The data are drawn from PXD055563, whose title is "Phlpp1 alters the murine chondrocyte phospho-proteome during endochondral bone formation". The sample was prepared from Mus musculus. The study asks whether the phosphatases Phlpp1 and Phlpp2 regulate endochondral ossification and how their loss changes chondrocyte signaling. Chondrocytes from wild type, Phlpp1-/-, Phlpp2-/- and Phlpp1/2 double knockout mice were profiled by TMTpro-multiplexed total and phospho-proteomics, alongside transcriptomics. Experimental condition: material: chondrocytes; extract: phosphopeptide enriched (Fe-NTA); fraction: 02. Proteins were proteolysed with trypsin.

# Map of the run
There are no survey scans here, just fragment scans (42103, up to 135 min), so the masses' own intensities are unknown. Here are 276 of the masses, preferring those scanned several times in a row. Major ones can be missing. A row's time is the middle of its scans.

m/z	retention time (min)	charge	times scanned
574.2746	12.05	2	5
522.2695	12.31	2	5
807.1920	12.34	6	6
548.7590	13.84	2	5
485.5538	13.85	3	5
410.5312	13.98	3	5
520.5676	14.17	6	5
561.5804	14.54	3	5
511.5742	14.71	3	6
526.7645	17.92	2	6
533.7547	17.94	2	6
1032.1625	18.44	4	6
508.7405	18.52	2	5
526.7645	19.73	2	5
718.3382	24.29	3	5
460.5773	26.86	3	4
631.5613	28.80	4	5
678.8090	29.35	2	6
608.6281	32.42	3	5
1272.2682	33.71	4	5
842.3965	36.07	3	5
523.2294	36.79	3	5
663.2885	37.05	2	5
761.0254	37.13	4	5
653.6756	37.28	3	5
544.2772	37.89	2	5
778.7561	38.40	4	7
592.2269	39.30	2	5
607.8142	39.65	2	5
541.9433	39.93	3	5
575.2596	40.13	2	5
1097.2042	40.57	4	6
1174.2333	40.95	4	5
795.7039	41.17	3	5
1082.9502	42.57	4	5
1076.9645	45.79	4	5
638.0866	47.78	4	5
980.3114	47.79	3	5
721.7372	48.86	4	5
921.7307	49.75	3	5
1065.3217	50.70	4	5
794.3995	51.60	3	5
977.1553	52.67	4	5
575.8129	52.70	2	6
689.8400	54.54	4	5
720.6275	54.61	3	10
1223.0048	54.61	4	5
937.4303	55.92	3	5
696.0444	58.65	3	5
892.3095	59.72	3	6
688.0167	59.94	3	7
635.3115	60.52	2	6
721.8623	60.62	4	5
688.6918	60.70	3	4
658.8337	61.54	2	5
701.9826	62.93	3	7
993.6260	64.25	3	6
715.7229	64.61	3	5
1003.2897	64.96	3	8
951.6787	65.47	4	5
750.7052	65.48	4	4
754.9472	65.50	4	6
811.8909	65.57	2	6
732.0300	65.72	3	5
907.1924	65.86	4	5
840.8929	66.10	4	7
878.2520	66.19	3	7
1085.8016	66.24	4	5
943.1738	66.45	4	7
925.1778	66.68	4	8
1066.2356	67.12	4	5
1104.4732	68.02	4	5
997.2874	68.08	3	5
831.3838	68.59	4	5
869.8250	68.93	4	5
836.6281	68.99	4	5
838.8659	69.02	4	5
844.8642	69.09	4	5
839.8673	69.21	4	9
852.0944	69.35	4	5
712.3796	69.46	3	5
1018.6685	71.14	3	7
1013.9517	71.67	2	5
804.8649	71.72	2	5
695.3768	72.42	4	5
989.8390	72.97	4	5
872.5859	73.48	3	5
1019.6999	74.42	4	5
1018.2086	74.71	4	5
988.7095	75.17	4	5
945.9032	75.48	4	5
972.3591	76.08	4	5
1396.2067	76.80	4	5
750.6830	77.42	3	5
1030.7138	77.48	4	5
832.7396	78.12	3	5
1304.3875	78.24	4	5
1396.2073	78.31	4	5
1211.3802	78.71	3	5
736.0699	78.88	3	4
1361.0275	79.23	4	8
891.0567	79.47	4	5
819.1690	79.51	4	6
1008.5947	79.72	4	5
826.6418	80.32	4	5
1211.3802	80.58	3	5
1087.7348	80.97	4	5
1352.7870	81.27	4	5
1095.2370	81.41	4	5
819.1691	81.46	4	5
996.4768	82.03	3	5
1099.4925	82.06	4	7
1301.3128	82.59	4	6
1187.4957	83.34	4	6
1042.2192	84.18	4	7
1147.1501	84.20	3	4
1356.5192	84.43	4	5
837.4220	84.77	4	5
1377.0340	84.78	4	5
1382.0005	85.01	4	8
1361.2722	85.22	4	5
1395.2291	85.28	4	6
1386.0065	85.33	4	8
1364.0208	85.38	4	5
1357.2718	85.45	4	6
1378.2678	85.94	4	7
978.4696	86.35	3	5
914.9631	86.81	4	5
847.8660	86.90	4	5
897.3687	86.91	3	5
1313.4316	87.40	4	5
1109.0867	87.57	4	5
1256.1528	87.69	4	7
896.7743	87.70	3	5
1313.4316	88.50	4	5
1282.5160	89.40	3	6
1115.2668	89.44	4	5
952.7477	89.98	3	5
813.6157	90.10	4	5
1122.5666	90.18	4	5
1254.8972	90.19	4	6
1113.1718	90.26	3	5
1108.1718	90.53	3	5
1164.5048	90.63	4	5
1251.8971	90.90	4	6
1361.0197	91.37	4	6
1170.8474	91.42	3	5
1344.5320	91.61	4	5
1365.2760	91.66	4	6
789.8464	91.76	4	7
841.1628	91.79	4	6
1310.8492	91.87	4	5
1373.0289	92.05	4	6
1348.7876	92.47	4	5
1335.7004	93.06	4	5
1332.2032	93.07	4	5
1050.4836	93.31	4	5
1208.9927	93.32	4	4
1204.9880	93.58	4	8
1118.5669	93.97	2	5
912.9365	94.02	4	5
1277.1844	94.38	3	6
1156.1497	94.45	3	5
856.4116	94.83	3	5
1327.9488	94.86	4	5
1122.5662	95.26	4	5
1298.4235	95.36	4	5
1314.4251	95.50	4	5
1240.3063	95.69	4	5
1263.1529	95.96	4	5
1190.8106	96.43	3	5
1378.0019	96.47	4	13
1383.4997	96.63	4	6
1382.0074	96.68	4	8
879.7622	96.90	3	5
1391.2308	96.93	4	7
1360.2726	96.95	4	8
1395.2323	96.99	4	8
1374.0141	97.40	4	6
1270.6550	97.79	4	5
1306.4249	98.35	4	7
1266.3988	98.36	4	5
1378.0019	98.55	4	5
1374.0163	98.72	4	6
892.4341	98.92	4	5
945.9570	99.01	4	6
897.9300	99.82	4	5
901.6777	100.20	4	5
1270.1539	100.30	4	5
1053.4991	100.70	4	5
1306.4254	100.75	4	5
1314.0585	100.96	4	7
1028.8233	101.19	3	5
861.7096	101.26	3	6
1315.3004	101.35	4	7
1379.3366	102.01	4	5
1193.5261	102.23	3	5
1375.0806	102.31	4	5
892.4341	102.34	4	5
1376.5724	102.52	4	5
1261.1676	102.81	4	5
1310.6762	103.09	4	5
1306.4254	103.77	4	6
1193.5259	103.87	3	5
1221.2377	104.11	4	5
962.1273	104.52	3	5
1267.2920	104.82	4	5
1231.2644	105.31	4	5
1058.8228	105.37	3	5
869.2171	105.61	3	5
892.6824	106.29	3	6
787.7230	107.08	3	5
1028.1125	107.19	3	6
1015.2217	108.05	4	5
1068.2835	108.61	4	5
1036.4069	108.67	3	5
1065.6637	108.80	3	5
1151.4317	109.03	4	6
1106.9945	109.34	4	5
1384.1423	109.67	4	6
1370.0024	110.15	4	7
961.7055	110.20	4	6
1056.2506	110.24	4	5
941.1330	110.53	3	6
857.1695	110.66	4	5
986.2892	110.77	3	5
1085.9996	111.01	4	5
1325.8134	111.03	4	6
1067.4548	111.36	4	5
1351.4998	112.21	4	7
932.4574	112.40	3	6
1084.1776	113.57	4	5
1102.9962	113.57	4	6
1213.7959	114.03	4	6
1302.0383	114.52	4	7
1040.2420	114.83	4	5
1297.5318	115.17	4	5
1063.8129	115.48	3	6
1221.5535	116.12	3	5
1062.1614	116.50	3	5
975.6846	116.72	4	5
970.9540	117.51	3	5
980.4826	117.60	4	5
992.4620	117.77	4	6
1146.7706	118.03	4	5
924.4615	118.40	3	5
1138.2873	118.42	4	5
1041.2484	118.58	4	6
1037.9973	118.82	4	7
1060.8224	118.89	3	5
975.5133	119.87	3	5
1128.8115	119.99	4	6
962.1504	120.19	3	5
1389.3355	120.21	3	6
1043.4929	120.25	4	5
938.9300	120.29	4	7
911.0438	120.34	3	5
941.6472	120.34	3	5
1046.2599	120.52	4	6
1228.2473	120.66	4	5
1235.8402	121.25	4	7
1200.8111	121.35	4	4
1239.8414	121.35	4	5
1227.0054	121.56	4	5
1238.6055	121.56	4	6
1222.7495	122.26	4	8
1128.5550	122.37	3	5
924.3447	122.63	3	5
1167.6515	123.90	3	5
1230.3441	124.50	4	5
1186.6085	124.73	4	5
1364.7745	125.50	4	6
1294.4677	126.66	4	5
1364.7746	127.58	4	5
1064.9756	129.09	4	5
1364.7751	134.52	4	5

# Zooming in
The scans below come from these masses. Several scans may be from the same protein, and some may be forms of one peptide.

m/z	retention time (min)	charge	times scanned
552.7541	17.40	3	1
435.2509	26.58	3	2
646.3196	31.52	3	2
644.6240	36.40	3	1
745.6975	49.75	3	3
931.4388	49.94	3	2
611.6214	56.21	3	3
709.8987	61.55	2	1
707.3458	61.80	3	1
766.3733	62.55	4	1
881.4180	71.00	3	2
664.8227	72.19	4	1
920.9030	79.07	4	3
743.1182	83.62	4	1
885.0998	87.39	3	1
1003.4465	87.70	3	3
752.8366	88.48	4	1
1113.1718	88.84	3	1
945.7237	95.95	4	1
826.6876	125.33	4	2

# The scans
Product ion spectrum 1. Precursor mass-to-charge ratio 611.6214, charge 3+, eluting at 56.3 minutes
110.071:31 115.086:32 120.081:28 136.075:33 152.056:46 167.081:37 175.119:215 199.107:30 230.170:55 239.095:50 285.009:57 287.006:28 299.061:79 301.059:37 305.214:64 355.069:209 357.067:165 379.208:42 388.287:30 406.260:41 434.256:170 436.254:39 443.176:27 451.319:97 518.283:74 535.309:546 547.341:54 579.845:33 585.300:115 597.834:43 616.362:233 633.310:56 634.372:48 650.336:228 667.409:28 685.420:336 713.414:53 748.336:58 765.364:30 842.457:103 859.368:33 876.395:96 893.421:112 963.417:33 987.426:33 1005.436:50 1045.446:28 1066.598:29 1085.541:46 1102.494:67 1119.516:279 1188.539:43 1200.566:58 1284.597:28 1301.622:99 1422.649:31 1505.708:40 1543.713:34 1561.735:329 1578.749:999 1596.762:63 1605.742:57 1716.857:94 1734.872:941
Possible sequences:
1. [+304.2071]-ELS[+79.9663]PEQDDGFRR (confidence 0.99)
Source protein: HEAT repeat-containing protein 6 (Heatr6, Q6P1G0)
Peak assignments: y4 at 535.309 | y9 at 1119.516 | b3-H3PO4 at 616.362 | y5 at 650.336 | y1 at 175.119 | b1 at 434.256 | y7 at 893.421 | b5-H3PO4 at 842.457 | y11-H3PO4 at 1301.622 | y7-NH3 at 876.395 | y4-NH3 at 518.283 | y9-NH3 at 1102.494 | cleaved tag at 305.214 | y6-NH3 at 748.336 | b8-H3PO4 at 1200.566 | y5-NH3 at 633.310 | b2 at 547.341 | b4-H3PO4 at 713.414 | y8-NH3 at 1005.436 | b7-H3PO4 at 1085.541 | y10-H3PO4 at 1188.539 | a1 at 406.260 | y6 at 765.364 | immonium F at 120.081

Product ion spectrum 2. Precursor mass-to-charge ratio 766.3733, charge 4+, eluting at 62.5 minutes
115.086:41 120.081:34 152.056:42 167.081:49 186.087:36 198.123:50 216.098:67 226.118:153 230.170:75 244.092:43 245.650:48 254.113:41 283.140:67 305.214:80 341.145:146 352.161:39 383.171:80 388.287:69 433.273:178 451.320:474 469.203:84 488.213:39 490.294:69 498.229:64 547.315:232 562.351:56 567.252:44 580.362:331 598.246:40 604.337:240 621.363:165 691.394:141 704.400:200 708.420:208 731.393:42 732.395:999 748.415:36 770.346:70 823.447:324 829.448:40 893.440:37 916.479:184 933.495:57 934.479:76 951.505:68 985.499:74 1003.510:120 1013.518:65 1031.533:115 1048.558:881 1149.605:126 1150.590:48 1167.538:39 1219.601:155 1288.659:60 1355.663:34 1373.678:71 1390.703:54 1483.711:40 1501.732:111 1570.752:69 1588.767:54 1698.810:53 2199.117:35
Possible sequences:
1. [+304.2071]-QGGGQPSSFS[+79.9663]PGQSQVTPQDQEK[+304.2071] (confidence 0.98)
Source protein: Cleavage stimulation factor subunit 2 tau variant (Cstf2t, Q8C7E9)
Peak assignments: b5 at 732.395 | y6 at 1048.558 | y1 at 451.320 | y2 at 580.362 | y4 at 823.447 | b4 at 604.337 | b3 at 547.315 | y3 at 708.420 | a5 at 704.400 | b7 at 916.479 | b1 at 433.273 | b10-H3PO4 at 1219.601 | int(QP) at 226.118 | int(PQD) at 341.145 | y3-NH3 at 691.394 | y7 at 1149.605 | b8 at 1003.510 | y6-NH3 at 1031.533 | b13-H3PO4 at 1501.732 | int(PQDQ) at 469.203 | cleaved tag at 305.214 | y5-NH3 at 934.479 | b8-H2O at 985.499 | b12-H3PO4 at 1373.678 | b2 at 490.294 | y5 at 951.505 | int(GQP) at 283.140 | int(QS) at 216.098 | int(PGQSQ) at 498.229 | y5-H2O at 933.495 | y2-H2O at 562.351 | b14-H3PO4 at 1588.767 | int(QP-CO) at 198.123 | b9 at 1150.590 | int(QD) at 244.092 | b6 at 829.448 | int(PQDQE) at 598.246 | int(GQ) at 186.087 | immonium F at 120.081

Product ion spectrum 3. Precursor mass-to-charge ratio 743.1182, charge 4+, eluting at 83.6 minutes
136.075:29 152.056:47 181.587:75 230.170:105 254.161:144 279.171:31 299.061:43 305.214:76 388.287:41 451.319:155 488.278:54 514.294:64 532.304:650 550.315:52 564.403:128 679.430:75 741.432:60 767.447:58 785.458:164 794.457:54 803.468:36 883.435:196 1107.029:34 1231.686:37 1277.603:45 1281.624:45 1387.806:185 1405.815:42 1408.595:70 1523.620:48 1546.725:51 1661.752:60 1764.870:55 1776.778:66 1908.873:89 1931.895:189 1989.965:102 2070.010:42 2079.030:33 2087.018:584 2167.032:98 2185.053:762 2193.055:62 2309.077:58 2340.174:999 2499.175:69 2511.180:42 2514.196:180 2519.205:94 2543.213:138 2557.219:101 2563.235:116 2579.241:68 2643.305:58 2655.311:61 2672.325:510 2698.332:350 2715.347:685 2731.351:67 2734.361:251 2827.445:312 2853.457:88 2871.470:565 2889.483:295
Possible sequences: unassigned

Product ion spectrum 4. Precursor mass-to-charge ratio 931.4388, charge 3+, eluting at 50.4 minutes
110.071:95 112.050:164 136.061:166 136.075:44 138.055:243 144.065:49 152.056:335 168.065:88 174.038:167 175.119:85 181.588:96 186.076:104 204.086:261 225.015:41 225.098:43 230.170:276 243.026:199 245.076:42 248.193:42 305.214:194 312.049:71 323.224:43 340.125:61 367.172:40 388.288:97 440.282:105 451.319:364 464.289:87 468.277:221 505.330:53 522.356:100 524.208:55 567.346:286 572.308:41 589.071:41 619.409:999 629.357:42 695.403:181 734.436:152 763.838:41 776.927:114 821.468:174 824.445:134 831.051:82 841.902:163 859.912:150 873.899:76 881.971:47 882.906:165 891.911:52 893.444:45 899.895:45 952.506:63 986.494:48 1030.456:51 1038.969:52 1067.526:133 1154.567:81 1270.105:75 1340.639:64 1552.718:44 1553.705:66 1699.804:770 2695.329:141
Possible sequences:
1. [+304.2071]-YVQEQDSGQSGS[+79.9663]PSHSDPAK[+304.2071] (confidence 0.50)
2. [+304.2071]-YVQEQDSGQSGSPS[+79.9663]HSDPAK[+304.2071] (confidence 0.30)
3. [+304.2071]-YVQEQDSGQS[+79.9663]GSPSHSDPAK[+304.2071] (confidence 0.15)
These differ only in where the modification sits.
Source protein: Nuclear factor 1 B-type (Nfib, P97863)
Peak assignments (top candidate): y3 at 619.409 | y1 at 451.319 | b2 at 567.346 | b1 at 468.277 | cleaved tag at 305.214 | b3 at 695.403 | y5 at 821.468 | y4 at 734.436 | b4 at 824.445 | b6 at 1067.526 | a1 at 440.282 | y2 at 522.356 | immonium H at 110.071 | b7 at 1154.567 | b5 at 952.506 | int(HSD) at 340.125 | int(PSHSD) at 524.208 | y2-NH3 at 505.330 | immonium Y at 136.075 | b12-H3PO4 at 1552.718

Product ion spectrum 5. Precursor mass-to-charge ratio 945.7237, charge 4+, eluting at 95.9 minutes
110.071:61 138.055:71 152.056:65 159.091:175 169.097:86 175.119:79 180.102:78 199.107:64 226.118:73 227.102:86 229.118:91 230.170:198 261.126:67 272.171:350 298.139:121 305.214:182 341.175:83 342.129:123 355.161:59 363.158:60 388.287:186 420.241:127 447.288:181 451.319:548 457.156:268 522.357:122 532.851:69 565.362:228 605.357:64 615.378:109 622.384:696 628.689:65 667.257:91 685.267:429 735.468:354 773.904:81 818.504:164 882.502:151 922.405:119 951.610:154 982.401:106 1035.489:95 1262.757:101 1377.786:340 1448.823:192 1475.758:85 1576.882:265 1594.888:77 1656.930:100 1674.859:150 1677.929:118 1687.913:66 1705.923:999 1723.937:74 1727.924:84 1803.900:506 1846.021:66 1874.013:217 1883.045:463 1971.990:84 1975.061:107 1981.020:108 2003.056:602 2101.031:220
Possible sequences:
1. [+304.2071]-DVK[+304.2071]IES[+79.9663]DAQEPAEPEDDLDIM[+15.9949]LGNK[+304.2071] (confidence 0.99)
Source protein: Eukaryotic translation initiation factor 2 subunit 2 (Eif2s2, Q99L45)
Peak assignments: b10-H3PO4 at 1705.923 | y3 at 622.384 | b13-H3PO4 at 2003.056 | y1 at 451.319 | b10 at 1803.900 | int(PEDDLD) at 685.267 | y4 at 735.468 | b7-H3PO4 at 1377.786 | int(PEDD) at 457.156 | b9-H3PO4 at 1576.882 | y2 at 565.362 | b13 at 2101.031 | b12-H3PO4 at 1874.013 | b8-H3PO4 at 1448.823 | cleaved tag at 305.214 | y5-CH4SO at 818.504 | b3 at 951.610 | y5 at 882.502 | b9 at 1674.859 | b1 at 420.241 | int(PED) at 342.129 | int(EPA) at 298.139 | b6-H3PO4 at 1262.757 | int(DL) at 229.118 | int(PA) at 169.097 | int(EP) at 227.102 | b7 at 1475.758 | b12 at 1971.990 | b8++ at 773.904 | b4++ at 532.851 | int(IM[+15.9949]) at 261.126 | y3-NH3 at 605.357 | int(EP-CO) at 199.107 | int(QEP) at 355.161

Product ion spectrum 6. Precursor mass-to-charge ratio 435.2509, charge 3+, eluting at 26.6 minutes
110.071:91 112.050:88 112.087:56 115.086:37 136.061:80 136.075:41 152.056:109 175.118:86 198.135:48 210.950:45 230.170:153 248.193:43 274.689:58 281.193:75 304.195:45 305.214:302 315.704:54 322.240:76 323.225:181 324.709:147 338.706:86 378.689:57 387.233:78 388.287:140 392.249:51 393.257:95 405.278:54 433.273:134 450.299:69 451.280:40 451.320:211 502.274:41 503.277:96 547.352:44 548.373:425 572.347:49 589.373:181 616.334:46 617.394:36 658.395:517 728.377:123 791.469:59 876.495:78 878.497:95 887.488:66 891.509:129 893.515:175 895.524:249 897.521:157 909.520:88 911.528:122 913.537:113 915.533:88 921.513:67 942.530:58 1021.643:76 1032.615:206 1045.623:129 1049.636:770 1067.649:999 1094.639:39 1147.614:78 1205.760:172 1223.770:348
Possible sequences: no reliable match

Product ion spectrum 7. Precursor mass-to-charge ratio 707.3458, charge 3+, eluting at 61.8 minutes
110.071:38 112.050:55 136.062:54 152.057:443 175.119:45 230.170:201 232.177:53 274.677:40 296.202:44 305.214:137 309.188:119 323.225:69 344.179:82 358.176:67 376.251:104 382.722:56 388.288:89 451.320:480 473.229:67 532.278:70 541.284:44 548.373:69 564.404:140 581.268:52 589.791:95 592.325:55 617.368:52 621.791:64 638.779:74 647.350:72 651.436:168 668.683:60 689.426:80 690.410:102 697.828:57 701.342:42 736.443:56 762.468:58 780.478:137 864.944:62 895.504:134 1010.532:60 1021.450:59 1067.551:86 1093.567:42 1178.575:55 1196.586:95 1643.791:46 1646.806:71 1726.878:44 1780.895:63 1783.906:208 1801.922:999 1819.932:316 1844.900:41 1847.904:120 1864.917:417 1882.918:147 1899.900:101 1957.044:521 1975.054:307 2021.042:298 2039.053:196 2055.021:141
Possible sequences:
1. [+304.2071]-SRS[+79.9663]FTM[+15.9949]DDESLK[+304.2071] (confidence 0.70)
2. [+304.2071]-S[+79.9663]RSFTM[+15.9949]DDESLK[+304.2071] (confidence 0.30)
These differ only in where the modification sits.
Source protein: Proline and serine-rich protein 2 (Proser2, Q8C5R2)
Peak assignments (top candidate): y1 at 451.320 | y3 at 651.436 | y2 at 564.404 | y4 at 780.478 | cleaved tag at 305.214 | y5 at 895.504 | b3-H3PO4++ at 309.188 | b5-H2O++ at 473.229 | b3++ at 358.176 | b8-H3PO4++ at 621.791 | y6 at 1010.532 | y4-H2O at 762.468 | b4-H3PO4++ at 382.722 | b3-H3PO4 at 617.368 | p-H2O+++ at 701.342 | y7-CH4SO at 1093.567 | b2++ at 274.677

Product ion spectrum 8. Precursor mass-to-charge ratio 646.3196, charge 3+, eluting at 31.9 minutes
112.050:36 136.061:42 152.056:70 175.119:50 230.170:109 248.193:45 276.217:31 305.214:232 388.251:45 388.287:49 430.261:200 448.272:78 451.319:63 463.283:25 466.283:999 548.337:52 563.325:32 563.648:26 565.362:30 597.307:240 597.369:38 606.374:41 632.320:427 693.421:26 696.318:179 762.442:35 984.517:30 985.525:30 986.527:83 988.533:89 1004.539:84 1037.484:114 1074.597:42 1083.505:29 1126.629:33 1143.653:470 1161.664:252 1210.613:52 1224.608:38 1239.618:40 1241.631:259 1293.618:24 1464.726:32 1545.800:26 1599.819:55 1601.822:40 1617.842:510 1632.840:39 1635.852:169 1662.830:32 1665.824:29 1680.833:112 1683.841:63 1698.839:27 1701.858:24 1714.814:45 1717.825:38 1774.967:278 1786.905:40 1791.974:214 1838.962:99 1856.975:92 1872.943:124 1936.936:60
Possible sequences:
1. [+304.2071]-M[+15.9949]EDPQRS[+79.9663]QNK[+304.2071] (confidence 0.99)
Source protein: Ephexin-1 (Ngef, Q8CHT1)
Peak assignments: y7-H3PO4 at 1143.653 | b3-CH4SO at 632.320 | y7 at 1241.631 | cleaved tag at 305.214 | b3 at 696.318 | y1 at 451.319 | p at 1936.936 | y2-NH3 at 548.337 | y7-NH3 at 1224.608 | y4-H3PO4 at 762.442 | y2 at 565.362 | y3 at 693.421

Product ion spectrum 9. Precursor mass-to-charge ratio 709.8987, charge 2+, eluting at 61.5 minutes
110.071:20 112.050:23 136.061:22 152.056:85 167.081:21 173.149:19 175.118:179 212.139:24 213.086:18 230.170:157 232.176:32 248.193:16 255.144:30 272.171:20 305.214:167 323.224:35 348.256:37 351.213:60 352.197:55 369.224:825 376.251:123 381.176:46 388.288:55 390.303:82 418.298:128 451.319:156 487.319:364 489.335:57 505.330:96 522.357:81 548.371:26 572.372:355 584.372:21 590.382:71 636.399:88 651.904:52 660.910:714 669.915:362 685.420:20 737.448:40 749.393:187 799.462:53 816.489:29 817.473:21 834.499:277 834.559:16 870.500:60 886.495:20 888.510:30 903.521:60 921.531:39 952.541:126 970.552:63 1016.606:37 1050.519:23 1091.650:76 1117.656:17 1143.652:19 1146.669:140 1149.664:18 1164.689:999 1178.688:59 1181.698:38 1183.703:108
Possible sequences:
1. [+304.2071]-LS[+79.9663]PTNAK[+304.2071] (confidence 0.99)
Source protein: Mismatch repair endonuclease PMS2 (Pms2, P54279)
Peak assignments: y4++ at 369.224 | p-H3PO4++ at 660.910 | b2-H3PO4 at 487.319 | y5 at 834.499 | cleaved tag at 305.214 | y1 at 451.319 | b1 at 418.298 | y2-NH3 at 505.330 | y3 at 636.399 | a1 at 390.303 | y2 at 522.357 | b6-H3PO4 at 870.500 | y6-H3PO4 at 903.521 | b5-H3PO4 at 799.462 | y4 at 737.448 | y5-H2O at 816.489 | b3-H3PO4 at 584.372 | y5-NH3 at 817.473 | b4-H3PO4 at 685.420

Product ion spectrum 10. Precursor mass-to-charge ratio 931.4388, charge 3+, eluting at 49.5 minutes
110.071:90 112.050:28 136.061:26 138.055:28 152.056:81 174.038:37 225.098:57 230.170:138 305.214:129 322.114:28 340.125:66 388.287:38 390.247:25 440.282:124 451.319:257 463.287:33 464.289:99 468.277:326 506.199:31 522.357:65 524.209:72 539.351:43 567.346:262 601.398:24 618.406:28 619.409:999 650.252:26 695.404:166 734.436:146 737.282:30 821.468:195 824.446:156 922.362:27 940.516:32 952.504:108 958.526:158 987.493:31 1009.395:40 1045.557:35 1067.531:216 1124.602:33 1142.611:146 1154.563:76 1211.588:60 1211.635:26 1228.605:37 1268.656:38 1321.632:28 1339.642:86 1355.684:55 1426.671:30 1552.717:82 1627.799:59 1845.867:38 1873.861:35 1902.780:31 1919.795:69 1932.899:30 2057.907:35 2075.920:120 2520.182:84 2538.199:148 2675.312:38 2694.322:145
Possible sequences:
1. [+304.2071]-YVQEQDSGQSGS[+79.9663]PSHSDPAK[+304.2071] (confidence 0.99)
Source protein: Nuclear factor 1 B-type (Nfib, P97863)
Peak assignments: y3 at 619.409 | b1 at 468.277 | b2 at 567.346 | y1 at 451.319 | b6 at 1067.531 | y5 at 821.468 | b3 at 695.404 | y6 at 958.526 | b4 at 824.446 | y8 at 1142.611 | y4 at 734.436 | cleaved tag at 305.214 | a1 at 440.282 | b17-H3PO4 at 2075.920 | b5 at 952.504 | immonium H at 110.071 | b9 at 1339.642 | b12-H3PO4 at 1552.717 | b7 at 1154.563 | int(PSHSD) at 524.209 | int(HSD) at 340.125 | y2 at 522.357 | b8 at 1211.588 | y14-H3PO4 at 1627.799 | int(SH) at 225.098 | y11-H3PO4 at 1355.684 | a2 at 539.351 | y10-H3PO4 at 1268.656 | y7 at 1045.557 | b15-H3PO4 at 1873.861 | y8-H2O at 1124.602 | y6-H2O at 940.516 | b10 at 1426.671 | int(HSD-H2O) at 322.114 | b9-H2O at 1321.632 | y9-H3PO4 at 1211.635 | y3-H2O at 601.398

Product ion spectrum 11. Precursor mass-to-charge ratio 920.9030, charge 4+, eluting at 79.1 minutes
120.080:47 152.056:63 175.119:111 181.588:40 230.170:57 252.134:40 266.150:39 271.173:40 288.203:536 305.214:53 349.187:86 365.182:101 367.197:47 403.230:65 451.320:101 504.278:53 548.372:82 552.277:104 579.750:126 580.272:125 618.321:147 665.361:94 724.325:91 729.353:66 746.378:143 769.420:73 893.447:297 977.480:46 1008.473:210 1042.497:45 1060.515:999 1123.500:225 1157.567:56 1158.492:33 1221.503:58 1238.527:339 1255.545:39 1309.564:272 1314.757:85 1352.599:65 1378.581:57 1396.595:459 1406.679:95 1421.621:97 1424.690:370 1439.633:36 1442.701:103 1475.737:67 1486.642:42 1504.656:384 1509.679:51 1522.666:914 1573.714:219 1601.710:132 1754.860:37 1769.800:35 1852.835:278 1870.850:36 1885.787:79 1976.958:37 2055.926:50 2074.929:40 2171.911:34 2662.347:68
Possible sequences:
1. [+304.2071]-C[+57.0215]DGSPRT[+79.9663]PPST[+79.9663]PPATANLSADDDFQNTDLR (confidence 0.50)
2. [+304.2071]-C[+57.0215]DGSPRT[+79.9663]PPSTPPAT[+79.9663]ANLSADDDFQNTDLR (confidence 0.35)
3. [+304.2071]-C[+57.0215]DGSPRT[+79.9663]PPS[+79.9663]TPPATANLSADDDFQNTDLR (confidence 0.10)
These differ only in where the modification sits.
Source protein: Deoxynucleoside triphosphate triphosphohydrolase SAMHD1 (Samhd1, Q60710)
Peak assignments (top candidate): b7-H3PO4 at 1060.515 | y27++ at 1522.666 | y2 at 288.203 | y12 at 1396.595 | y10 at 1238.527 | y7 at 893.447 | y11 at 1309.564 | y9 at 1123.500 | y8 at 1008.473 | y5 at 618.321 | y6 at 746.378 | b7++ at 579.750 | b2 at 580.272 | y1 at 175.119 | a2 at 552.277 | y6-NH3++ at 365.182 | b10-H2O at 1421.621 | b4 at 724.325 | b14 at 1885.787 | y6-NH3 at 729.353 | b9 at 1352.599 | y3 at 403.230 | y10-NH3 at 1221.503 | y12-H2O at 1378.581 | b8-H3PO4 at 1157.567 | cleaved tag at 305.214 | y4 at 504.278 | y13 at 1509.679 | int(PPAT) at 367.197 | immonium F at 120.080 | b6 at 977.480 | y2-NH3 at 271.173 | int(PPA) at 266.150 | b8 at 1255.545 | b10 at 1439.633 | b17 at 2171.911 | b7 at 1158.492

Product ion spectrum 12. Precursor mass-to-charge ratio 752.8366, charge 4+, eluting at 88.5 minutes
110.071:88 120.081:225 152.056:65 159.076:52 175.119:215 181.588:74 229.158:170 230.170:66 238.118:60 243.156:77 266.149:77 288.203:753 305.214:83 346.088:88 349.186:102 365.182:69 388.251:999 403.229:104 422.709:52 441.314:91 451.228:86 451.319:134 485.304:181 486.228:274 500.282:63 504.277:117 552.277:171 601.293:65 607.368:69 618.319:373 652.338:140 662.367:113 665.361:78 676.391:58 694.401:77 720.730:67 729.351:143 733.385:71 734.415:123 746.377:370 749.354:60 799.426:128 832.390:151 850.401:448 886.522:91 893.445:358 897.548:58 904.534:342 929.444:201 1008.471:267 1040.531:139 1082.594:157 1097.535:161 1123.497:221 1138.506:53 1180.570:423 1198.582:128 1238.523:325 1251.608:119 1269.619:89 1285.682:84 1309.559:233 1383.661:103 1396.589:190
Possible sequences:
1. [+304.2071]-T[+79.9663]PPS[+79.9663]TPPATANLSADDDFQNTDLR (confidence 0.65)
2. [+304.2071]-T[+79.9663]PPST[+79.9663]PPATANLSADDDFQNTDLR (confidence 0.35)
These differ only in where the modification sits.
Source protein: Deoxynucleoside triphosphate triphosphohydrolase SAMHD1 (Samhd1, Q60710)
Peak assignments (top candidate): y2 at 288.203 | b5-H3PO4 at 850.401 | y5 at 618.319 | y6 at 746.377 | y7 at 893.445 | y10 at 1238.523 | b1 at 486.228 | y8 at 1008.471 | y11 at 1309.559 | immonium F at 120.081 | y9 at 1123.497 | y1 at 175.119 | y12 at 1396.589 | b2-H3PO4 at 485.304 | int(PPATAN) at 552.277 | y6-NH3 at 729.351 | a3 at 652.338 | y4 at 504.277 | y3 at 403.229 | int(DDD) at 346.088 | cleaved tag at 305.214 | int(PPA) at 266.149 | y6-NH3++ at 365.182 | y5-NH3 at 601.293 | b4-H3PO4 at 749.354 | int(SA) at 159.076

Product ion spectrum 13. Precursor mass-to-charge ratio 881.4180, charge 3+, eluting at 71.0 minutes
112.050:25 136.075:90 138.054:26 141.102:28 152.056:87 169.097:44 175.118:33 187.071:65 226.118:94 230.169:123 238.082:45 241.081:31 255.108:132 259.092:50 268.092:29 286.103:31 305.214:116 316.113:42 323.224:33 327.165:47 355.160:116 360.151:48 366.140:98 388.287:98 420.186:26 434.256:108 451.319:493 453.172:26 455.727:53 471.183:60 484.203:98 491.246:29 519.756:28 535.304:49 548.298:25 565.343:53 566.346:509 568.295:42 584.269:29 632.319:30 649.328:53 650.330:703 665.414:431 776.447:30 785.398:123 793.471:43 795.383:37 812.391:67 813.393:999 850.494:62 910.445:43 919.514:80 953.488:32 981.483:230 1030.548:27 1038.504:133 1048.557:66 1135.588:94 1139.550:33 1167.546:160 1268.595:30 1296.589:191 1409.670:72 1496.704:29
Possible sequences:
1. [+304.2071]-ETDYPAGEELSES[+79.9663]GQVDK[+304.2071] (confidence 0.98)
Source protein: C-Jun-amino-terminal kinase-interacting protein 4 (Spag9, Q58A65)
Peak assignments: b4 at 813.393 | b3 at 650.330 | y2 at 566.346 | y1 at 451.319 | y3 at 665.414 | b6 at 981.483 | b9 at 1296.589 | b8 at 1167.546 | b7 at 1038.504 | a4 at 785.398 | cleaved tag at 305.214 | int(PAGE) at 355.160 | b1 at 434.256 | int(PAGEE) at 484.203 | int(PAG) at 226.118 | y8-H3PO4 at 1135.588 | immonium Y at 136.075 | y6-H3PO4 at 919.514 | b10 at 1409.670 | y7-H3PO4 at 1048.557 | int(GE) at 187.071 | y5 at 850.494 | int(EE) at 259.092 | b2 at 535.304 | int(PA) at 169.097 | b5 at 910.445 | y4 at 793.471 | int(GEE) at 316.113 | y8-H3PO4++ at 568.295 | b4-H2O at 795.383 | a8 at 1139.550 | a6 at 953.488 | int(EE-H2O) at 241.081 | b3-H2O at 632.319 | y4-NH3 at 776.447 | a9 at 1268.595 | b11 at 1496.704 | int(PA-CO) at 141.102

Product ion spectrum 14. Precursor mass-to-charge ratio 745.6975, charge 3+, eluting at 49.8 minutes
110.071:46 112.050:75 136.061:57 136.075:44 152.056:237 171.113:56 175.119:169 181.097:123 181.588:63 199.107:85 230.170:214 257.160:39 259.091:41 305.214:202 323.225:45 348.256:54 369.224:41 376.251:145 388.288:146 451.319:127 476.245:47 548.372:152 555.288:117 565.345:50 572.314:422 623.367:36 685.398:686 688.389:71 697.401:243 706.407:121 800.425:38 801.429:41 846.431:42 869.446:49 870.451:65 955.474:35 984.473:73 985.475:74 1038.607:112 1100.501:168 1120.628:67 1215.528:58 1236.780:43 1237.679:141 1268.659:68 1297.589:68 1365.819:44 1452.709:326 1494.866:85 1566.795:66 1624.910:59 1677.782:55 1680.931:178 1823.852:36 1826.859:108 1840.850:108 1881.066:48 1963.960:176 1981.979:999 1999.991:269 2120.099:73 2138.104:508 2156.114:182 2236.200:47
Possible sequences:
1. [+304.2071]-AK[+304.2071]DDDDS[+79.9663]DIPTAQR (confidence 0.99)
Source protein: C-Jun-amino-terminal kinase-interacting protein 4 (Spag9, Q58A65)
Peak assignments: y6 at 685.398 | y5 at 572.314 | b8-H3PO4 at 1452.709 | cleaved tag at 305.214 | y1 at 175.119 | b1 at 376.251 | y5-NH3 at 555.288 | b4 at 1038.607 | y9-H3PO4 iso1 at 985.475 | y9-H3PO4 at 984.473 | b6 at 1268.659 | a1 at 348.256 | y8-H3PO4 at 869.446 | y7 at 800.425

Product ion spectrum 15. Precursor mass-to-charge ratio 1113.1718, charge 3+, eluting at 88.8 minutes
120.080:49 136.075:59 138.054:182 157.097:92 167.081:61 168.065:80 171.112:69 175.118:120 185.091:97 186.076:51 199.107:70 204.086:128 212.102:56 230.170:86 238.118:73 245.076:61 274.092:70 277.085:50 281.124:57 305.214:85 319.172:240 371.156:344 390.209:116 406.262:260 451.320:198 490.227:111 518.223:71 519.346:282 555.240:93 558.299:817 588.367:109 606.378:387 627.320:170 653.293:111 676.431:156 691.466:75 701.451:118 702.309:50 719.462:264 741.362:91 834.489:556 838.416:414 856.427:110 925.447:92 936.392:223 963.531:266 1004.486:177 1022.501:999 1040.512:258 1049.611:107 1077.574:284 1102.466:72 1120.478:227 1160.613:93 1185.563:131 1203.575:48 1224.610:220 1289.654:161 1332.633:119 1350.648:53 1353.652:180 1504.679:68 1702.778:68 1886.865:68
Possible sequences:
1. [+304.2071]-TISIDENM[+15.9949]EPSPTGDFYPSPNS[+79.9663]PAAGSR (confidence 0.99)
Source protein: Nuclear factor 1 B-type (Nfib, P97863)
Peak assignments: y11-H3PO4 at 1022.501 | y6 at 558.299 | b5 at 834.489 | y9-H3PO4 at 838.416 | b3 at 606.378 | int(PTGD) at 371.156 | b7 at 1077.574 | b2 at 519.346 | b6 at 963.531 | b4 at 719.462 | b1 at 406.262 | y3 at 319.172 | y11 at 1120.478 | y9 at 936.392 | b8 at 1224.610 | b9 at 1353.652 | y7-H3PO4 at 627.320 | b9-CH4SO at 1289.654 | y12-H3PO4 at 1185.563 | y1 at 175.118 | y13-H3PO4 at 1332.633 | b4-H2O at 701.451 | y4 at 390.209 | b3-H2O at 588.367 | int(PS) at 185.091 | int(PSPTGD) at 555.240 | b8-CH4SO at 1160.613 | int(PS-CO) at 157.097 | y10-H3PO4 at 925.447 | y8-H3PO4 at 741.362 | cleaved tag at 305.214 | a4 at 691.466 | y11-H2O at 1102.466 | int(PTGDF) at 518.223 | int(PT) at 199.107 | int(PT-CO) at 171.112 | y15-H3PO4 at 1504.679 | y17-H3PO4 at 1702.778 | y19-H3PO4 at 1886.865 | int(DE) at 245.076 | int(PS-H2O) at 167.081 | immonium Y at 136.075 | int(PN) at 212.102 | int(M[+15.9949]E) at 277.085 | immonium F at 120.080

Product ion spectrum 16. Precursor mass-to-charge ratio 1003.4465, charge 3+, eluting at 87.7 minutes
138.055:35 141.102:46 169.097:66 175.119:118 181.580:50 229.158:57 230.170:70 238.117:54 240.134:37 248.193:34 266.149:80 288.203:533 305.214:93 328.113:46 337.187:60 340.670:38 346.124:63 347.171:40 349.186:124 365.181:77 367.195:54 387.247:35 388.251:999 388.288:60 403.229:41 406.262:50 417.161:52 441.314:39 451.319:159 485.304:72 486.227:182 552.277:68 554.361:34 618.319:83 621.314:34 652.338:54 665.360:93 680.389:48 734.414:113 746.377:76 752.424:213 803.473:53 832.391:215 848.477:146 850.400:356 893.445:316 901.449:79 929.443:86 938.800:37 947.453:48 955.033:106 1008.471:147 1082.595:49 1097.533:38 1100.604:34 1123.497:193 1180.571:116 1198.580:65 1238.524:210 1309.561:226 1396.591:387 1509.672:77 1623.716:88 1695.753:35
Possible sequences:
1. [+304.2071]-T[+79.9663]PPST[+79.9663]PPATANLSADDDFQNTDLR (confidence 0.70)
2. [+304.2071]-T[+79.9663]PPS[+79.9663]TPPATANLSADDDFQNTDLR (confidence 0.30)
These differ only in where the modification sits.
Source protein: Deoxynucleoside triphosphate triphosphohydrolase SAMHD1 (Samhd1, Q60710)
Peak assignments (top candidate): y2 at 288.203 | y12 at 1396.591 | b5-H3PO4 at 850.400 | y7 at 893.445 | y11 at 1309.561 | y10 at 1238.524 | y9 at 1123.497 | b1 at 486.227 | y8 at 1008.471 | y1 at 175.119 | cleaved tag at 305.214 | y14 at 1623.716 | y5 at 618.319 | int(PPA) at 266.149 | y6-NH3++ at 365.181 | y13 at 1509.672 | y6 at 746.377 | b2-H3PO4 at 485.304 | int(PPATAN) at 552.277 | int(PA) at 169.097 | a3 at 652.338 | int(PPAT) at 367.195 | b6-H3PO4 at 947.453 | int(PA-CO) at 141.102 | y3 at 403.229

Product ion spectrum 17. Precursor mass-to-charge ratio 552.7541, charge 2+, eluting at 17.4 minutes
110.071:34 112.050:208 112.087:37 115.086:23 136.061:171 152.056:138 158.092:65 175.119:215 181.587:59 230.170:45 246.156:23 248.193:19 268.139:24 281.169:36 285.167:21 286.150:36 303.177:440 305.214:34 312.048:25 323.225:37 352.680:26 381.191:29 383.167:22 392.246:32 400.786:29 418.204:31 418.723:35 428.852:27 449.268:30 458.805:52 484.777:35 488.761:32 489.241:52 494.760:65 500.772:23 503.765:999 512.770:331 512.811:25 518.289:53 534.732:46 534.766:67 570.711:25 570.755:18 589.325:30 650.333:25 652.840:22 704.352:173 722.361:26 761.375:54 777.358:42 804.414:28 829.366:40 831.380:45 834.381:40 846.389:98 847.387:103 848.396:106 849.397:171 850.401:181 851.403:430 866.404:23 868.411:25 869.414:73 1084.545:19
Possible sequences:
1. [+304.2071]-SGS[+79.9663]ADGAR (confidence 0.99)
Source protein: Proline and serine-rich protein 2 (Proser2, Q8C5R2)
Peak assignments: p-H3PO4++ at 503.765 | y3 at 303.177 | y1 at 175.119 | b5-H3PO4 at 704.352 | y1-NH3 at 158.092 | b6-H3PO4 at 761.375 | b3-H3PO4 at 518.289 | y5 at 489.241 | immonium R-NH3 at 112.087 | y3-NH3 at 286.150 | cleaved tag at 305.214 | b1 at 392.246 | y4 at 418.204 | b4-H3PO4 at 589.325 | b2 at 449.268 | y2 at 246.156 | y3-H2O at 285.167

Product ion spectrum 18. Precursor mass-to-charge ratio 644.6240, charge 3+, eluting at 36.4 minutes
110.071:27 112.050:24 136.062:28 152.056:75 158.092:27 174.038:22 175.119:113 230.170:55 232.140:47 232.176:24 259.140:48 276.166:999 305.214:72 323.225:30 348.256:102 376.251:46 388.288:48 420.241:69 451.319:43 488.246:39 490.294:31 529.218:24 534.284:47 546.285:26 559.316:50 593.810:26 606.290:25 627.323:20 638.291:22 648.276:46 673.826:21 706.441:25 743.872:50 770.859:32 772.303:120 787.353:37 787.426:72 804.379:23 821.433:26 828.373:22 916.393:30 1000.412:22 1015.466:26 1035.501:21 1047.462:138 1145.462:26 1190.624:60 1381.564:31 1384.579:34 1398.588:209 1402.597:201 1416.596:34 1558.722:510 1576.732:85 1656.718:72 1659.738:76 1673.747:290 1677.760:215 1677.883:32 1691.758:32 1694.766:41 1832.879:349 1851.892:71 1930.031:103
Possible sequences:
1. [+304.2071]-ANS[+79.9663]LDNERC[+57.0215]PDTR (confidence 0.99)
Source protein: Phosphofurin acidic cluster sorting protein 2 (Pacs2, Q3V3Q7)
Peak assignments: y2 at 276.166 | b11-H3PO4 at 1558.722 | y8 at 1047.462 | y1 at 175.119 | a1 at 348.256 | cleaved tag at 305.214 | b5-H3PO4 at 787.426 | b3-H3PO4 at 559.316 | y2-NH3 at 259.140 | b1 at 376.251 | y5 at 648.276 | y4 at 488.246 | y6-NH3 at 787.353 | b2 at 490.294 | y7-NH3 at 916.393 | y1-NH3 at 158.092 | y9-NH3 at 1145.462 | b8-H3PO4++ at 593.810 | int(RC[+57.0215]PD) at 529.218 | y6 at 804.379 | y10++ at 638.291 | b9-H3PO4++ at 673.826

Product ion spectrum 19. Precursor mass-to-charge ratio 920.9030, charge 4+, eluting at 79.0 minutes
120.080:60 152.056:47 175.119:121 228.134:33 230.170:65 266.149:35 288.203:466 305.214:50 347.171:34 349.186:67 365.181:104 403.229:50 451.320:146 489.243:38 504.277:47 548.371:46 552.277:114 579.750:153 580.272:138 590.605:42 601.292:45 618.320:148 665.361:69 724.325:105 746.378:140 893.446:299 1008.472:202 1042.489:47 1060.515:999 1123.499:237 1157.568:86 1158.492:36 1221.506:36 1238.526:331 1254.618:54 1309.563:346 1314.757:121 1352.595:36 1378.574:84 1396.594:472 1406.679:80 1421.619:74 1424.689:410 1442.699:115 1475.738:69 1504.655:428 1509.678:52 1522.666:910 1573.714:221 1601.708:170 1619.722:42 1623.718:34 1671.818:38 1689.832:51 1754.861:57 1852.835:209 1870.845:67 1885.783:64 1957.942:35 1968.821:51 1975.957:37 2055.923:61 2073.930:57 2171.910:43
Possible sequences:
1. [+304.2071]-C[+57.0215]DGSPRT[+79.9663]PPS[+79.9663]TPPATANLSADDDFQNTDLR (confidence 0.50)
2. [+304.2071]-C[+57.0215]DGSPRT[+79.9663]PPST[+79.9663]PPATANLSADDDFQNTDLR (confidence 0.35)
3. [+304.2071]-C[+57.0215]DGSPRT[+79.9663]PPSTPPAT[+79.9663]ANLSADDDFQNTDLR (confidence 0.05)
These differ only in where the modification sits.
Source protein: Deoxynucleoside triphosphate triphosphohydrolase SAMHD1 (Samhd1, Q60710)
Peak assignments (top candidate): b7-H3PO4 at 1060.515 | y27++ at 1522.666 | y12 at 1396.594 | y2 at 288.203 | y11 at 1309.563 | y10 at 1238.526 | y7 at 893.446 | y9 at 1123.499 | y8 at 1008.472 | b7++ at 579.750 | y5 at 618.320 | y6 at 746.378 | b2 at 580.272 | y1 at 175.119 | a2 at 552.277 | b4 at 724.325 | y6-NH3++ at 365.181 | b8-H3PO4 at 1157.568 | y12-H2O at 1378.574 | b10-H3PO4 at 1421.619 | b14 at 1885.783 | immonium F at 120.080 | b17-H3PO4 at 2073.930 | b9-H3PO4 at 1254.618 | y13 at 1509.678 | b15-H2O at 1968.821 | cleaved tag at 305.214 | y3 at 403.229 | y4 at 504.277 | y5-NH3 at 601.292 | b17 at 2171.910 | b12-H3PO4 at 1619.722 | b6++ at 489.243 | b7 at 1158.492 | b9 at 1352.595 | y10-NH3 at 1221.506 | int(PPA) at 266.149 | y14 at 1623.718 | int(NL) at 228.134

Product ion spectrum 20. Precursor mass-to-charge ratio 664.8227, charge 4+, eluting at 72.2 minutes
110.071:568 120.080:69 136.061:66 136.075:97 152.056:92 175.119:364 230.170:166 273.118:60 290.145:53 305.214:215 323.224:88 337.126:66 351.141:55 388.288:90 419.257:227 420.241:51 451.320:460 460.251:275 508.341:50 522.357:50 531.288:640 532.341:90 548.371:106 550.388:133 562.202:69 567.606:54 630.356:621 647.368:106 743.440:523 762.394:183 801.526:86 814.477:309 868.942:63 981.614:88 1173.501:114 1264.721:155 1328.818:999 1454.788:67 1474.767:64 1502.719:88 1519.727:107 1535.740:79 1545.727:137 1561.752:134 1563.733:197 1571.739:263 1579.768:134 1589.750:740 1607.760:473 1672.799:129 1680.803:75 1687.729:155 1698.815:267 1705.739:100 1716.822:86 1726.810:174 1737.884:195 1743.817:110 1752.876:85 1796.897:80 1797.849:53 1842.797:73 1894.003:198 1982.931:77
Possible sequences:
1. [+304.2071]-NIDDGT[+79.9663]SDRPYSHALVAGIDR (confidence 0.40)
2. [+304.2071]-NIDDGTS[+79.9663]DRPYSHALVAGIDR (confidence 0.40)
3. [+304.2071]-NIDDGTSDRPYS[+79.9663]HALVAGIDR (confidence 0.10)
These differ only in where the modification sits.
Source protein: Large ribosomal subunit protein eL27 (Rpl27, P61358)
Peak assignments (top candidate): y5 at 531.288 | y6 at 630.356 | immonium H at 110.071 | y7 at 743.440 | b12-H3PO4 at 1607.760 | y1 at 175.119 | y8 at 814.477 | y4 at 460.251 | b1 at 419.257 | cleaved tag at 305.214 | b4 at 762.394 | b12-H2O at 1687.729 | b3 at 647.368 | b12 at 1705.739 | immonium Y at 136.075 | b2 at 532.341 | y17-H3PO4 at 1796.897 | b13 at 1842.797 | y13 at 1454.788 | y2-NH3 at 273.118 | y2 at 290.145

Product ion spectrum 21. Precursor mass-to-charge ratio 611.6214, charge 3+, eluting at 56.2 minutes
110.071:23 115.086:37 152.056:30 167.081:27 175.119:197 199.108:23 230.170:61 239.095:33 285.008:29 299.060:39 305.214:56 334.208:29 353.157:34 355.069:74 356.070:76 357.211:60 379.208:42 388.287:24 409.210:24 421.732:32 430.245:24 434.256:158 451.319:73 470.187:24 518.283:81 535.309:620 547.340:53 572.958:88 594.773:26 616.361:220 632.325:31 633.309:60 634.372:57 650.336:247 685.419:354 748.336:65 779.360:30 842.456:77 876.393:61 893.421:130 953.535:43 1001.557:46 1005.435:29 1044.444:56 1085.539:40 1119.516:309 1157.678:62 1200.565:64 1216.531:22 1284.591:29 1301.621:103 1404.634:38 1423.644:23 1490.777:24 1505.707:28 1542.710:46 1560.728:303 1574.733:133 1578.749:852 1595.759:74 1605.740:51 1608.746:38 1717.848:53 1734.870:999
The same precursor as scan 1 and at about the same time. The peaks in common include that scan's b1, b2, y1, y4, y5, y7 and y9.
Possible sequences:
1. [+304.2071]-ELS[+79.9663]PEQDDGFRR (confidence 0.99)
Source protein: HEAT repeat-containing protein 6 (Heatr6, Q6P1G0)
Peak assignments: y4 at 535.309 | y9 at 1119.516 | y5 at 650.336 | b3-H3PO4 at 616.361 | y1 at 175.119 | b1 at 434.256 | y7 at 893.421 | y11-H3PO4 at 1301.621 | y4-NH3 at 518.283 | b5-H3PO4 at 842.456 | y6-NH3 at 748.336 | b8-H3PO4 at 1200.565 | y7-NH3 at 876.393 | y5-NH3 at 633.309 | cleaved tag at 305.214 | b2 at 547.340 | b7-H3PO4 at 1085.539 | y5-H2O at 632.325 | y8-NH3 at 1005.435 | y10-H3PO4++ at 594.773 | int(PEQD) at 470.187

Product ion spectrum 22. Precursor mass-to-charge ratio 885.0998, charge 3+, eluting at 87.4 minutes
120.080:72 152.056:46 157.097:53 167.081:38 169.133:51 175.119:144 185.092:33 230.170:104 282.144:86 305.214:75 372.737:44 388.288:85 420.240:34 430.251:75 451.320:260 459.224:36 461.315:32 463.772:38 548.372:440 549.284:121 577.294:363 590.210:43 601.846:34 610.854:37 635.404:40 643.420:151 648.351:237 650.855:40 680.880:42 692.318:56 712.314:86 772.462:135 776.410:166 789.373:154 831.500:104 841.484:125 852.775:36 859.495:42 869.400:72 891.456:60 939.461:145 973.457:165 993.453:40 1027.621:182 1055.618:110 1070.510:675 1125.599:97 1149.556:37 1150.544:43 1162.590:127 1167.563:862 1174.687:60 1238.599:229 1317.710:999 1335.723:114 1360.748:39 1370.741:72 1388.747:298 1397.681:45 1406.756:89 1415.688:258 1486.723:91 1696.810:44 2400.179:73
Possible sequences:
1. [+304.2071]-RLS[+79.9663]ESPVFDAPPSPPDSLSDR (confidence 0.80)
2. [+304.2071]-RLSES[+79.9663]PVFDAPPSPPDSLSDR (confidence 0.15)
These differ only in where the modification sits.
Source protein: mRNA decay activator protein ZFP36L2 (Zfp36l2, P23949)
Peak assignments (top candidate): b9-H3PO4 at 1317.710 | y11 at 1167.563 | y10 at 1070.510 | y5 at 577.294 | b10-H3PO4 at 1388.747 | b9 at 1415.688 | y12 at 1238.599 | y9 at 973.457 | y7 at 789.373 | b3-H3PO4 at 643.420 | b5-H2O at 939.461 | y1 at 175.119 | b4-H3PO4 at 772.462 | b7-H3PO4 at 1055.618 | b10 at 1486.723 | int(PPS) at 282.144 | b5-H3PO4++ at 430.251 | cleaved tag at 305.214 | immonium F at 120.080 | y8-NH3 at 869.400 | y6 at 692.318 | int(SP-CO) at 157.097 | b9-H2O at 1397.681 | y16 at 1696.810 | y11-NH3 at 1150.544 | b5-H3PO4 at 859.495 | int(SP-H2O) at 167.081 | y11-H2O at 1149.556 | int(PVFD) at 459.224 | b8-H3PO4++ at 601.846 | int(SP) at 185.092 | b1 at 461.315

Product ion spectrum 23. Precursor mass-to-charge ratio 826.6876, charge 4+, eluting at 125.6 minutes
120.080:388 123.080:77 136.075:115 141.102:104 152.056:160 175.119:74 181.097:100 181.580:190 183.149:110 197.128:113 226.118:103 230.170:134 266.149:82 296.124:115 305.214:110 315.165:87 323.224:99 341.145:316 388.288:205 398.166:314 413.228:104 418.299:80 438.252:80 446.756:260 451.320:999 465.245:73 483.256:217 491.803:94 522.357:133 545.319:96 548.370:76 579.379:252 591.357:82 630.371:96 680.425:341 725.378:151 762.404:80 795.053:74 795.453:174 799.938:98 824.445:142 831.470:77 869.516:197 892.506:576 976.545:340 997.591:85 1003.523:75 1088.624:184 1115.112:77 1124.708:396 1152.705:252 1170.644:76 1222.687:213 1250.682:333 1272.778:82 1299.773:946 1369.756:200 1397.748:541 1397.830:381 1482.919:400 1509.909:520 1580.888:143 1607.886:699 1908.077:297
Possible sequences:
1. [+304.2071]-ERPIS[+79.9663]LGIFPLPAGDGLLT[+79.9663]PDTQK[+304.2071] (confidence 0.90)
Source protein: C-Jun-amino-terminal kinase-interacting protein 4 (Spag9, Q58A65)
Peak assignments: y1 at 451.320 | b9-H3PO4 at 1299.773 | b11 at 1607.886 | y5 at 892.506 | b9 at 1397.748 | b11-H3PO4 at 1509.909 | immonium F at 120.080 | y3 at 680.425 | b8 at 1250.682 | int(PAGD) at 341.145 | int(PAGDG) at 398.166 | y5++ at 446.756 | y2 at 579.379 | b8-H3PO4 at 1152.705 | a8 at 1222.687 | a9 at 1369.756 | b5-H3PO4 at 869.516 | y7-H3PO4 at 1088.624 | y4 at 795.453 | cleaved tag at 305.214 | int(PAG) at 226.118 | y13-H3PO4++ at 799.938 | b6-H3PO4++ at 491.803

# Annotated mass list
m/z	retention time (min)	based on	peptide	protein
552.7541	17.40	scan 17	[+304.2071]-SGS[+79.9663]ADGAR	Proser2
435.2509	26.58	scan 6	unassigned	-
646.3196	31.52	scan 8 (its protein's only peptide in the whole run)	[+304.2071]-M[+15.9949]EDPQRS[+79.9663]QNK[+304.2071]	Ngef (rests on one peptide)
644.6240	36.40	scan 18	[+304.2071]-ANS[+79.9663]LDNERC[+57.0215]PDTR	Pacs2
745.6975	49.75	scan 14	[+304.2071]-AK[+304.2071]DDDDS[+79.9663]DIPTAQR	Spag9
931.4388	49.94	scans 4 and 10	[+304.2071]-YVQEQDSGQSGS[+79.9663]PSHSDPAK[+304.2071]	Nfib
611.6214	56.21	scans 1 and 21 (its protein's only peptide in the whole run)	[+304.2071]-ELS[+79.9663]PEQDDGFRR	Heatr6 (rests on one peptide)
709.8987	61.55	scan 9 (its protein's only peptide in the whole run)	[+304.2071]-LS[+79.9663]PTNAK[+304.2071]	Pms2 (rests on one peptide)
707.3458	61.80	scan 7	[+304.2071]-SRS[+79.9663]FTM[+15.9949]DDESLK[+304.2071] (site uncertain)	Proser2
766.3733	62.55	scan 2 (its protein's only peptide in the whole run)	[+304.2071]-QGGGQPSSFS[+79.9663]PGQSQVTPQDQEK[+304.2071]	Cstf2t (rests on one peptide)
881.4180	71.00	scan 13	[+304.2071]-ETDYPAGEELSES[+79.9663]GQVDK[+304.2071]	Spag9
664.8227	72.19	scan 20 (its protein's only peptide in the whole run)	[+304.2071]-NIDDGT[+79.9663]SDRPYSHALVAGIDR (site uncertain)	Rpl27 (rests on one peptide)
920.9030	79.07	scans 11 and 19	[+304.2071]-C[+57.0215]DGSPRT[+79.9663]PPS[+79.9663]TPPATANLSADDDFQNTDLR (site uncertain)	Samhd1
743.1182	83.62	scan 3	unassigned	-
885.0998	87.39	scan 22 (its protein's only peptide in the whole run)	[+304.2071]-RLS[+79.9663]ESPVFDAPPSPPDSLSDR (site uncertain)	Zfp36l2 (rests on one peptide)
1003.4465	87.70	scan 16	[+304.2071]-T[+79.9663]PPST[+79.9663]PPATANLSADDDFQNTDLR (site uncertain)	Samhd1
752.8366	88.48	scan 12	[+304.2071]-T[+79.9663]PPS[+79.9663]TPPATANLSADDDFQNTDLR (site uncertain)	Samhd1
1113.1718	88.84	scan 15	[+304.2071]-TISIDENM[+15.9949]EPSPTGDFYPSPNS[+79.9663]PAAGSR	Nfib
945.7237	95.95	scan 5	[+304.2071]-DVK[+304.2071]IES[+79.9663]DAQEPAEPEDDLDIM[+15.9949]LGNK[+304.2071]	Eif2s2
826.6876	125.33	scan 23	[+304.2071]-ERPIS[+79.9663]LGIFPLPAGDGLLT[+79.9663]PDTQK[+304.2071]	Spag9

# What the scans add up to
- Scans 4, 10 and 15: 2 peptides of Nuclear factor 1 B-type (Nfib, P97863). These scans cover residues 183-202 and 274-301 of its 570 residues.
- Scans 7 and 17: 2 peptides of Proline and serine-rich protein 2 (Proser2, Q8C5R2). These scans cover residues 41-52 and 325-332 of its 471 residues.
- Scans 11, 12, 16 and 19: 2 peptides of Deoxynucleoside triphosphate triphosphohydrolase SAMHD1 (Samhd1, Q60710). These scans cover residues 46-75 of its 658 residues.
- Scans 13, 14 and 23: 3 peptides of C-Jun-amino-terminal kinase-interacting protein 4 (Spag9, Q58A65). These scans cover residues 199-222, 487-500 and 803-820 of its 1321 residues.